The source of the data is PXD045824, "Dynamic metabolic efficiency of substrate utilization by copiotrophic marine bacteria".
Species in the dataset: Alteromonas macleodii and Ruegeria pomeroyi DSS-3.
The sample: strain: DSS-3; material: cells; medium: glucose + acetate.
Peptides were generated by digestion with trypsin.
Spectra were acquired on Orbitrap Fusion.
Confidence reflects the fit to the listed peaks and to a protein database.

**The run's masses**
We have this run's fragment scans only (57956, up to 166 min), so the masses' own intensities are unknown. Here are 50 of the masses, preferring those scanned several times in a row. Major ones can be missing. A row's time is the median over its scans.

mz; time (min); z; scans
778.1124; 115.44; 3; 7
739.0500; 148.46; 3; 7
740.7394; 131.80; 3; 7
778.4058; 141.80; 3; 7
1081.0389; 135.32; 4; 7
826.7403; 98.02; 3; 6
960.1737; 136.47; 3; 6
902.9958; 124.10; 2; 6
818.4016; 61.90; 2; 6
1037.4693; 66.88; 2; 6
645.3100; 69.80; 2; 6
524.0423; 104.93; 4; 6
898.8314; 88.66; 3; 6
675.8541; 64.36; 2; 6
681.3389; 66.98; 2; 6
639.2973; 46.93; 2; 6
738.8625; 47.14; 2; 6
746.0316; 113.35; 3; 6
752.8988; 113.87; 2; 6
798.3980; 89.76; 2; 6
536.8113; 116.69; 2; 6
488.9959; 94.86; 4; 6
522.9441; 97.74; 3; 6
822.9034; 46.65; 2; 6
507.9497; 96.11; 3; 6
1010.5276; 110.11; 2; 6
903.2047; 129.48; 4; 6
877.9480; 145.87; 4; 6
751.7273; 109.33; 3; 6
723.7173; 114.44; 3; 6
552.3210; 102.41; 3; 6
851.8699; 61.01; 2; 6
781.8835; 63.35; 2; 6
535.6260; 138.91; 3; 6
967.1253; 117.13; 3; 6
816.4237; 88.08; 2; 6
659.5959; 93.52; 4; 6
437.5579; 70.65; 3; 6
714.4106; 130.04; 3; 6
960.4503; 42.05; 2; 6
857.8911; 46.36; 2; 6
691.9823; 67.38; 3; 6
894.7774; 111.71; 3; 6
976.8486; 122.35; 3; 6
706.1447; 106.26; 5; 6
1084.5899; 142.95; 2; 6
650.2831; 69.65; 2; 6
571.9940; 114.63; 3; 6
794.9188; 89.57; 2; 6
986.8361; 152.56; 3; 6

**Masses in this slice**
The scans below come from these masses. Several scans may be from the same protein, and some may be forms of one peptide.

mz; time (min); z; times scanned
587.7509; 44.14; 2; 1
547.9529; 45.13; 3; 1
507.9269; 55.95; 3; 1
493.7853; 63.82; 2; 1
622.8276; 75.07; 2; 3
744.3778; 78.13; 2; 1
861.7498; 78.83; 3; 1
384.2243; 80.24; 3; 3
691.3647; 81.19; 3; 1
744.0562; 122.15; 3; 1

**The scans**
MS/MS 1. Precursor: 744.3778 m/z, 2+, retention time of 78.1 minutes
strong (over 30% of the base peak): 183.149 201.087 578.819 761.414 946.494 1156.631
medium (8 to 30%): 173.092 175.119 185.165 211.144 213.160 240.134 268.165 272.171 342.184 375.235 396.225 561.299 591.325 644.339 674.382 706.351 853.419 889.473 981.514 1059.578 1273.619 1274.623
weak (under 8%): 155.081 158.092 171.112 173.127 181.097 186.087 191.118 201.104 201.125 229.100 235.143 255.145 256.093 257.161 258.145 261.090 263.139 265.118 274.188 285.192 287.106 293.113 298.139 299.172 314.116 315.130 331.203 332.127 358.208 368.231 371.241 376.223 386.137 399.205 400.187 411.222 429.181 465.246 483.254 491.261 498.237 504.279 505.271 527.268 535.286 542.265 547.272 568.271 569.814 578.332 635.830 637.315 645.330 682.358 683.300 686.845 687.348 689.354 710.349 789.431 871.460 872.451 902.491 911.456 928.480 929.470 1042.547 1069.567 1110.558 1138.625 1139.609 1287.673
Best match: AEMPIGQSIGETVR
Match probability: 0.99
Source protein: Transcriptional regulator, GntR family (SPO1553, Q5LT61)
Marked peaks:
* 946.494 = y9
* 1156.631 = y11
* 201.087 = b2
* 183.149 = internal-PI-CO
* 578.819 = y11 2+
* 761.414 = y7
* 1059.578 = y10
* 561.299 = y5
* 173.092 = a2
* 211.144 = internal-PI
* 889.473 = y8
* 175.119 = y1
* 674.382 = y6
* 644.339 = y12 2+
* 375.235 = y3
* 342.184 = internal-MPI
* 396.225 = internal-PIGQ
* 240.134 = internal-SIG-H2O
* 268.165 = internal-PIG
* 929.470 = y9-NH3
* 1287.673 = y12
* 332.127 = b3
* 429.181 = b4
* 1139.609 = y11-NH3
* 186.087 = internal-GQ
* 229.100 = internal-MP
* 928.480 = y9-H2O
* 569.814 = y11-H2O 2+
* 201.104 = internal-MP-CO
* 872.451 = y8-NH3
* 1138.625 = y11-H2O
* 504.279 = y4
* 483.254 = internal-PIGQS
* 274.188 = y2
* 258.145 = internal-SIG
* 358.208 = y3-NH3
* 158.092 = y1-NH3
* 871.460 = y8-H2O
* 399.205 = internal-MPIG
* 314.116 = b3-H2O
* 299.172 = internal-IGQ
* 171.112 = internal-IG
* 173.127 = internal-SI-CO
* 542.265 = b5
* 261.090 = internal-EM
* 1042.547 = y10-NH3
* 201.125 = internal-SI
* 257.161 = y2-NH3
* 635.830 = y12-NH3 2+
Probable second peptide in the scan: IVYEKFDGYVPR (2+, m/z 743.39): b2 213.160, y2 272.171, y3 371.241, b3 376.223, y5 591.325, y6 706.351, y7 853.419, y8 981.514, y9 1110.558, y10 1273.619

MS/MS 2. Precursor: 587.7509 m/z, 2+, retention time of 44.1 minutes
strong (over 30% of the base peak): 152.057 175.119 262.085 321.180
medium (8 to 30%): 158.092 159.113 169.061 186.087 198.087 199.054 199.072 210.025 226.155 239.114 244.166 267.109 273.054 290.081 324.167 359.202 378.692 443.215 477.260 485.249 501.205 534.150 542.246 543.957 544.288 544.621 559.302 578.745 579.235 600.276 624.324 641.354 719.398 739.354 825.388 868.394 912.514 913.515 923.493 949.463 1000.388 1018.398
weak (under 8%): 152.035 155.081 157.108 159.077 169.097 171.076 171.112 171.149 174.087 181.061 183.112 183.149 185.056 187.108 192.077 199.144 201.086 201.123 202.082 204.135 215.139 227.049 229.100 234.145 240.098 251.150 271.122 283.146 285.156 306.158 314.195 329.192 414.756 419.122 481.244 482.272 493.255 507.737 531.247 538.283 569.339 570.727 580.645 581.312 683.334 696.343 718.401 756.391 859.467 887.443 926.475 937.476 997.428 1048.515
Best match: C[Carbamidomethyl]EEDFYRR
Match probability: 0.99
Source protein: Transcriptional regulator, GntR family (SPO1553, Q5LT61)
Marked peaks:
* 175.119 = y1
* 321.180 = y4 2+
* 262.085 = a2
* 579.235 = parent-NH3 2+
* 290.081 = b2
* 443.215 = y6 2+
* 868.394 = y6-NH3
* 739.354 = y5-NH3
* 378.692 = y5 2+
* 624.324 = y4-NH3
* 641.354 = y4
* 578.745 = parent-H2O 2+
* 477.260 = y3-NH3
* 534.150 = b4
* 158.092 = y1-NH3
* 1000.388 = b7
* 419.122 = b3
* 507.737 = y7 2+
* 314.195 = y2-NH3
* 157.108 = y1-H2O
* 997.428 = y7-NH3

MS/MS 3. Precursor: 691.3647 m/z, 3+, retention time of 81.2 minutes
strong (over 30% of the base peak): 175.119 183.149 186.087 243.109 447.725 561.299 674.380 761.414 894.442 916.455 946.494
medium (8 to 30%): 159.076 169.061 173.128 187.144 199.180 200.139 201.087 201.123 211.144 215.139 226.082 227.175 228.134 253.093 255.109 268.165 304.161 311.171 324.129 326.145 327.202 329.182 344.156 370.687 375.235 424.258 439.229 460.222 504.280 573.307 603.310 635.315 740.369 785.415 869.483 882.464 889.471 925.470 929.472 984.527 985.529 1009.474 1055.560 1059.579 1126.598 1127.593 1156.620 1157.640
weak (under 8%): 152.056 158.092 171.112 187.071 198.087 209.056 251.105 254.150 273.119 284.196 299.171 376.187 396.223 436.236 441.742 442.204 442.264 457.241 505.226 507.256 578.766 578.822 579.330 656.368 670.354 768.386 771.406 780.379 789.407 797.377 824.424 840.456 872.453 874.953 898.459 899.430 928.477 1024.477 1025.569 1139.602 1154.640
Against scan 1, the neutral mass is about 584.33 Da heavier. Recurring here: scan 1's y4, y5, y6, y7, y8, y9, y10 and y11 2+. Moved by the same mass: scan 1's b2 to 785.415 (b7 here), b3 to 916.455 (b8 here), b5 to 1126.598 (b10 here).
Best match: NQTLKAEMPIGQSIGETVR
Match probability: 0.99
Source protein: Transcriptional regulator, GntR family (SPO1553, Q5LT61)
Marked peaks:
* 946.494 = y9
* 561.299 = y5
* 761.414 = y7
* 674.380 = y6
* 175.119 = y1
* 916.455 = b8
* 183.149 = internal-PI-CO
* 243.109 = b2
* 186.087 = internal-GQ
* 889.471 = y8
* 226.082 = b2-NH3
* 785.415 = b7
* 200.139 = internal-KA
* 375.235 = y3
* 460.222 = internal-KAEM
* 929.472 = y9-NH3
* 439.229 = b4-H2O
* 1059.579 = y10
* 504.280 = y4
* 326.145 = b3-H2O
* 1127.593 = b10 isotope
* 329.182 = y6-NH3 2+
* 344.156 = b3
* 1126.598 = b10
* 211.144 = internal-PI
* 173.128 = internal-SI-CO
* 169.061 = internal-GE-H2O
* 187.144 = internal-TL-CO
* 159.076 = internal-GE-CO
* 201.087 = internal-AE
* 201.123 = internal-SI
* 255.109 = internal-GQS-H2O
* 215.139 = internal-TL
* 268.165 = internal-PIG
* 158.092 = y1-NH3
* 273.119 = internal-GQS
* 396.223 = internal-PIGQ
* 928.477 = y9-H2O
* 899.430 = b8-NH3
* 578.822 = y11 2+
* 656.368 = b6
* 187.071 = internal-GE
* 436.236 = y8-H2O 2+
* 507.256 = b9 2+
* 457.241 = b4
* 299.171 = internal-IGQ
* 442.264 = internal-LKAE
* 1139.602 = y11-NH3
* 872.453 = y8-NH3
* 171.112 = internal-IG
* 768.386 = b7-NH3

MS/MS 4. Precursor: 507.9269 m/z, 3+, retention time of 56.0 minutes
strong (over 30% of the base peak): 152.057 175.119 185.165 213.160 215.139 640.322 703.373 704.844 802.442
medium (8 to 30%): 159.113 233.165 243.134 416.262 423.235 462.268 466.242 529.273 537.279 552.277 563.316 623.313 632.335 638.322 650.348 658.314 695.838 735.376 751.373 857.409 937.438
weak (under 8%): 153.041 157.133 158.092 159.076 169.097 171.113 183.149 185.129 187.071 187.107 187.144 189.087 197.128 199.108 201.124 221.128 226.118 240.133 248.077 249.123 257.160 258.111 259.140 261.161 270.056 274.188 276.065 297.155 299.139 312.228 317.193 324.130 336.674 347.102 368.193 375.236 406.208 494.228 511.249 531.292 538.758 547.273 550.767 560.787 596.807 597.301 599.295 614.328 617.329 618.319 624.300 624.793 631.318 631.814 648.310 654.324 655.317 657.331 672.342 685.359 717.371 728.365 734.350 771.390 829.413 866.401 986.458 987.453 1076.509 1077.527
Best match: IESVRADQAEFTR
Match probability: 0.99
Source protein: Transcriptional regulator, GntR family (SPO1553, Q5LT61)
Marked peaks:
* 640.322 = y11 2+
* 704.844 = y12 2+
* 175.119 = y1
* 215.139 = a2
* 695.838 = y12-H2O 2+
* 423.235 = y3
* 243.134 = b2
* 751.373 = y6
* 552.277 = y4
* 159.113 = internal-SV-CO
* 623.313 = y5
* 937.438 = y8
* 158.092 = y1-NH3
* 631.814 = y11-NH3 2+
* 259.140 = y2-NH3
* 734.350 = y6-NH3
* 866.401 = y7
* 187.107 = internal-SV
* 631.318 = y11-H2O 2+
* 169.097 = internal-SV-H2O
* 596.807 = y10 2+
* 1076.509 = y9-NH3
* 406.208 = y3-NH3
* 249.123 = internal-FT
* 547.273 = y9 2+
* 221.128 = internal-FT-CO
* 159.076 = internal-AD-CO
* 538.758 = y9-NH3 2+
* 187.071 = internal-AD
Probable second peptide in the scan: IFTLHADHEQNASTSTVR (4+, m/z 507.50): b2 261.161, y2 274.188, y3 375.236, y4 462.268, y5 563.316, y6 650.348

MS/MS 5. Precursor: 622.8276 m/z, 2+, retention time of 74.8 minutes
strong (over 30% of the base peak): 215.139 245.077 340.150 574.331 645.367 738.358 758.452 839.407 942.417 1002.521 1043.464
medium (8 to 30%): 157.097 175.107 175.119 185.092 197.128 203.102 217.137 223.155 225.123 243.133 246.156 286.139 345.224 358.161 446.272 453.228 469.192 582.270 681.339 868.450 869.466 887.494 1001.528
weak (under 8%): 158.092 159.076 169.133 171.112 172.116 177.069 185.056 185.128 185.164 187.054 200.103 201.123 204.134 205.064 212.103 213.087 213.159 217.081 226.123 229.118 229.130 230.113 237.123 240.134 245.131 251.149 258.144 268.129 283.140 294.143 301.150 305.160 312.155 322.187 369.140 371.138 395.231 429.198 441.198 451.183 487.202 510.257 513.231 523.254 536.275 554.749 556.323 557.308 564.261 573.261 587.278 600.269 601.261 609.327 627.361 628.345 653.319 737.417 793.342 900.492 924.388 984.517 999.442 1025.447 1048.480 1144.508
Best match: ELDELAQTVAR
Match probability: 0.99
Source protein: Transcriptional regulator, GntR family (SPO1553, Q5LT61)
Marked peaks:
* 645.367 = y6
* 215.139 = a2
* 1002.521 = y9
* 245.077 = internal-DE
* 758.452 = y7
* 574.331 = y5
* 340.150 = b3-H2O
* 175.119 = y1
* 446.272 = y4
* 225.123 = b2-H2O
* 887.494 = y8
* 358.161 = b3
* 469.192 = b4-H2O
* 246.156 = y2
* 243.133 = b2
* 345.224 = y3
* 217.081 = internal-DE-CO
* 557.308 = y5-NH3
* 487.202 = b4
* 628.345 = y6-NH3
* 556.323 = y5-H2O
* 158.092 = y1-NH3
* 229.118 = internal-LD
* 283.140 = internal-AQT-H2O
* 201.123 = internal-TV
* 171.112 = internal-VA
* 212.103 = internal-QT-H2O
* 200.103 = internal-AQ
* 301.150 = internal-AQT
* 984.517 = y9-H2O
* 185.128 = internal-LA
* 229.130 = y2-NH3
* 653.319 = b6-H2O
* 627.361 = y6-H2O
* 230.113 = internal-QT
* 429.198 = internal-DELA

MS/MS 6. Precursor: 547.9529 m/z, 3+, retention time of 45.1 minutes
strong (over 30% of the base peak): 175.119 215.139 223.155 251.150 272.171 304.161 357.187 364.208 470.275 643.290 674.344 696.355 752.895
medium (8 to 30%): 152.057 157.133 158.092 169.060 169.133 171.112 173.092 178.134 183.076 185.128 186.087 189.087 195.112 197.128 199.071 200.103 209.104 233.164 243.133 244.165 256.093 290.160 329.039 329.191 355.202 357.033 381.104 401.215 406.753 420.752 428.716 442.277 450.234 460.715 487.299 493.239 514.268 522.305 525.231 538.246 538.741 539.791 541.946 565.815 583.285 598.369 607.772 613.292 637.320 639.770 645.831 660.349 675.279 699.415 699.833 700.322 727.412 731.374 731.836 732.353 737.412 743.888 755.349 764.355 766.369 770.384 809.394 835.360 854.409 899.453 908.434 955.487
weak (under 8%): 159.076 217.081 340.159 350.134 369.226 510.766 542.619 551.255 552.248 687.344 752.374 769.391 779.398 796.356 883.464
Best match: HLTPDRIQNYQTR
Match probability: 0.99
Source protein: Transcriptional regulator, GntR family (SPO1553, Q5LT61)
Marked peaks:
* 175.119 = y1
* 696.355 = y11 2+
* 251.150 = b2
* 223.155 = a2
* 752.895 = y12 2+
* 645.831 = y10 2+
* 539.791 = y8 2+
* 158.092 = y1-NH3
* 809.394 = y6
* 541.946 = parent-H2O 3+
* 743.888 = y12-H2O 2+
* 637.320 = y10-NH3 2+
* 687.344 = y11-H2O 2+
Probable second peptide in the scan: RAELKEIANDESRPM[Oxidation]EER (4+, m/z 548.02): y2 304.161, b3 357.187, b4 470.275, b5 598.369, b6 727.412

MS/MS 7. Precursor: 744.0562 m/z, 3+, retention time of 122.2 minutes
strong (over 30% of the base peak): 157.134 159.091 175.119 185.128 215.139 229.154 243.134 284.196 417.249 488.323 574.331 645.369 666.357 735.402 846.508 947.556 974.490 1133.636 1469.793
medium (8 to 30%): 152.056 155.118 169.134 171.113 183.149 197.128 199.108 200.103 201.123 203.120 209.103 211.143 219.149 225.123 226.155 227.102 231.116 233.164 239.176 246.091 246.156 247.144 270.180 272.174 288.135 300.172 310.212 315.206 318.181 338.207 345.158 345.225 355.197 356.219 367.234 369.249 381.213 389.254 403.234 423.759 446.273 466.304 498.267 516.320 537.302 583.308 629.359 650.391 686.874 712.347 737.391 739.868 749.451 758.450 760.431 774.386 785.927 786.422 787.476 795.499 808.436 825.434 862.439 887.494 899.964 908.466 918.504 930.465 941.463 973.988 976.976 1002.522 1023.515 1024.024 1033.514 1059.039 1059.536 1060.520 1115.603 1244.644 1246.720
Against scan 5, this peptide measures about 985.51 Da heavier. The peaks in common include that scan's y2, y3, y4, y5, y6, y7, y8 and y9.
Best match: LAVMNMTPKELDELAQTVAR
Match probability: 0.99
Source protein: Transcriptional regulator, GntR family (SPO1553, Q5LT61)
Marked peaks:
* 185.128 = b2
* 645.369 = y6
* 1469.793 = y13
* 157.134 = a2
* 175.119 = y1
* 974.490 = y17 2+ isotope
* 284.196 = b3
* 574.331 = y5
* 735.402 = y13 2+
* 1002.522 = y9
* 1115.603 = y10
* 887.494 = y8
* 973.988 = y17 2+
* 1244.644 = y11
* 446.273 = y4
* 758.450 = y7
* 1024.024 = y18 2+ isotope
* 786.422 = y14 2+ isotope
* 345.158 = internal-VMN
* 908.466 = y16 2+
* 1059.536 = y19 2+ isotope
* 785.927 = y14 2+
* 246.156 = y2
* 712.347 = internal-PKELDE
* 1059.039 = y19 2+
* 345.225 = y3
* 355.197 = internal-PKE
* 686.874 = y12 2+
* 1023.515 = y18 2+
* 583.308 = internal-PKELD

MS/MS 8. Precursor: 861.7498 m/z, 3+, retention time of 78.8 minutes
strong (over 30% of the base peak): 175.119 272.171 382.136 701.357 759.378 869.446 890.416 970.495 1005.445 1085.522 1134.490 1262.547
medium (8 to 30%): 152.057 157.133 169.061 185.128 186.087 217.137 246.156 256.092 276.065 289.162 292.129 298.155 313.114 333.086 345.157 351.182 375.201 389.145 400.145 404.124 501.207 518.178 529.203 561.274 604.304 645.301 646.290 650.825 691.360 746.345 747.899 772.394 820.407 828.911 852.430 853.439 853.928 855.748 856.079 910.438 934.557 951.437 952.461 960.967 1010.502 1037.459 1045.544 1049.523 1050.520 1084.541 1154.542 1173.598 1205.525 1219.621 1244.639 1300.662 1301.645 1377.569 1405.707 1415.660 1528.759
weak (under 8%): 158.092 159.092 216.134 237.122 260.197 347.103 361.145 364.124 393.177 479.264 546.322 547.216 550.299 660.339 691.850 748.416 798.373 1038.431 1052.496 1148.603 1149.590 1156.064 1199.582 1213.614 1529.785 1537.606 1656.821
Best match: QGSGSFVTYQLDSKDTPAPGSVGER
Match probability: 0.99
Source protein: Transcriptional regulator, GntR family (SPO1553, Q5LT61)
Marked peaks:
* 869.446 = y9
* 701.357 = y7
* 175.119 = y1
* 970.495 = y10
* 1085.522 = y11
* 856.079 = parent-NH3 3+
* 960.967 = y18 2+
* 910.438 = y17 2+
* 400.145 = b5-NH3
* 1010.502 = y19 2+
* 855.748 = parent-H2O 3+
* 313.114 = b4-NH3
* 351.182 = y7 2+
* 772.394 = y8
* 820.407 = y16-NH3 2+
* 952.461 = y18-NH3 2+
* 186.087 = b2
* 604.304 = y6
* 256.092 = b3-NH3
* 1037.459 = b10-H2O
* 650.825 = y13 2+
* 1528.759 = y15
* 169.061 = b2-NH3
* 746.345 = b8-H2O
* 828.911 = y16 2+
* 292.129 = internal-YQ
* 645.301 = b7-H2O
* 547.216 = b6-NH3
* 1199.582 = y23 2+
* 216.134 = internal-SK
* 393.177 = internal-TYQ
* 1213.614 = y12
* 1156.064 = y22 2+
* 158.092 = a2
* 798.373 = b15-H2O 2+
* 1656.821 = y16
Probable second peptide in the scan: LAC[Carbamidomethyl]DGAEDMPTWEAR (2+, m/z 861.37): b2 185.128, y2 246.156, b3 345.157, y3 375.201, y4 561.274, y6 759.378, y7 890.416, y8 1005.445, y9 1134.490, y10 1205.525, y11 1262.547, y12 1377.569, y13 1537.606

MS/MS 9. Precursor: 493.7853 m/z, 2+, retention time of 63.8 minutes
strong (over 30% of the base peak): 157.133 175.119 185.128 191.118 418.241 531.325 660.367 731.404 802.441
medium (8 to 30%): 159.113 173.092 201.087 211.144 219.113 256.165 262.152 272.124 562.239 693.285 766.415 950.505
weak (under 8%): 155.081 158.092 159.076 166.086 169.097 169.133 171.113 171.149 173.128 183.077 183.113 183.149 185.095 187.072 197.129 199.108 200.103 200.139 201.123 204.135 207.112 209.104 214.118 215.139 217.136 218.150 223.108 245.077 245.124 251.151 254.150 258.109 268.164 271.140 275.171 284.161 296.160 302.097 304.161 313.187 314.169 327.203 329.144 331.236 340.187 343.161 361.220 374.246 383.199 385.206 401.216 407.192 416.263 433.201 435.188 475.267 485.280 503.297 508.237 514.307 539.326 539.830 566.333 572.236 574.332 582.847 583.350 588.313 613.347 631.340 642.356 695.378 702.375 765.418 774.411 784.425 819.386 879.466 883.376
Best match: ALAAELGVSR
Match probability: 0.99
Source protein: Transcriptional regulator, GntR family (SPO1553, Q5LT61)
Marked peaks:
* 802.441 = y8
* 157.133 = a2
* 185.128 = b2
* 731.404 = y7
* 531.325 = y5
* 418.241 = y4
* 660.367 = y6
* 175.119 = y1
* 256.165 = b3
* 272.124 = internal-AAE
* 201.087 = internal-AE
* 173.092 = internal-AE-CO
* 262.152 = y2
* 245.124 = y2-NH3
* 296.160 = internal-AEL-H2O
* 158.092 = y1-NH3
* 171.113 = internal-LG
* 642.356 = y6-H2O
* 327.203 = b4
* 361.220 = y3
* 314.169 = internal-AEL
* 784.425 = y8-H2O
* 401.216 = y4-NH3
* 385.206 = internal-LAAE
* 183.077 = internal-AE-H2O
Probable second peptide in the scan: AAAAQLAFASAEAKR (3+, m/z 492.60): b3 214.118, y5 574.332, y8 879.466, y9 950.505

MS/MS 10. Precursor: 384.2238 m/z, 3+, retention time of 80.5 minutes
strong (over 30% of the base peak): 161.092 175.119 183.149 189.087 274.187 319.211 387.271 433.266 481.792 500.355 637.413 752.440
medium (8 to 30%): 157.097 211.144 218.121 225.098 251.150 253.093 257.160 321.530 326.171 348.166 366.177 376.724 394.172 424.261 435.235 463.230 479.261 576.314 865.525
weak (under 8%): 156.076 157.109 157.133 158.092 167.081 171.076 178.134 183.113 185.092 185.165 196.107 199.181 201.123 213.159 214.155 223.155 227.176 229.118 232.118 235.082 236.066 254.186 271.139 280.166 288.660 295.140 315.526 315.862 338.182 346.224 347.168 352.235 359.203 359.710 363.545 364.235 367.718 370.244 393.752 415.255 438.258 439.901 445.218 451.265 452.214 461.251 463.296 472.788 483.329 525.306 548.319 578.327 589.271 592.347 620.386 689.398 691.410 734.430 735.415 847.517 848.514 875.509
Best match: TSPLDHLIVR
Match probability: 0.99
Source protein: Transcriptional regulator, GntR family (SPO1553, Q5LT61)
Marked peaks:
* 161.092 = a2
* 637.413 = y5
* 752.440 = y6
* 387.271 = y3
* 500.355 = y4
* 183.149 = internal-PL-CO
* 481.792 = y8 2+
* 175.119 = y1
* 319.211 = y5 2+
* 189.087 = b2
* 433.266 = y7 2+
* 274.187 = y2
* 376.724 = y6 2+
* 865.525 = y7
* 366.177 = internal-LDH
* 253.093 = internal-DH
* 321.530 = y8 3+
* 326.171 = internal-PLD
* 463.230 = internal-PLDH
* 211.144 = internal-PL
* 424.261 = y7-H2O 2+
* 257.160 = y2-NH3
* 251.150 = internal-HL
* 225.098 = internal-DH-CO
* 157.097 = internal-SP-CO
* 576.314 = internal-PLDHL
* 479.261 = internal-LDHL
* 367.718 = y6-H2O 2+
* 223.155 = internal-HL-CO
* 472.788 = y8-H2O 2+
* 199.181 = internal-LI-CO
* 158.092 = y1-NH3
* 525.306 = y9 2+
* 185.092 = internal-SP
* 167.081 = internal-SP-H2O
* 735.415 = y6-NH3
* 364.235 = internal-HLI
* 227.176 = internal-LI
* 185.165 = internal-IV-CO
* 370.244 = y3-NH3
* 689.398 = internal-PLDHLI
* 201.123 = internal-LD-CO
* 213.159 = internal-IV
* 171.076 = b2-H2O
* 848.514 = y7-H2O isotope
* 847.517 = y7-H2O
* 483.329 = y4-NH3
* 620.386 = y5-NH3
* 734.430 = y6-H2O
* 229.118 = internal-LD
* 157.109 = y1-H2O

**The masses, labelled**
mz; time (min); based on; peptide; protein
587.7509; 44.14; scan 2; C[Carbamidomethyl]EEDFYRR; Transcriptional regulator, GntR family (Q5LT61)
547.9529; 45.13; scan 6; HLTPDRIQNYQTR; Transcriptional regulator, GntR family (Q5LT61)
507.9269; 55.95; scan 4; IESVRADQAEFTR; Transcriptional regulator, GntR family (Q5LT61)
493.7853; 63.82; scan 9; ALAAELGVSR; Transcriptional regulator, GntR family (Q5LT61)
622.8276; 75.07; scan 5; ELDELAQTVAR; Transcriptional regulator, GntR family (Q5LT61)
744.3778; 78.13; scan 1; AEMPIGQSIGETVR; Transcriptional regulator, GntR family (Q5LT61)
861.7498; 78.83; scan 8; QGSGSFVTYQLDSKDTPAPGSVGER; Transcriptional regulator, GntR family (Q5LT61)
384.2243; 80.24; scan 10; TSPLDHLIVR; Transcriptional regulator, GntR family (Q5LT61)
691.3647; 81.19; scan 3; NQTLKAEMPIGQSIGETVR; Transcriptional regulator, GntR family (Q5LT61)
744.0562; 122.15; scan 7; LAVMNMTPKELDELAQTVAR; Transcriptional regulator, GntR family (Q5LT61)

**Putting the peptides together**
- Scans 1, 2, 3, 4, 5, 6, 7, 8, 9 and 10: 10 peptides of Transcriptional regulator, GntR family (SPO1553, Q5LT61). These scans cover residues 2-20, 46-55, 75-109, 119-159 and 192-204 of its 239 residues.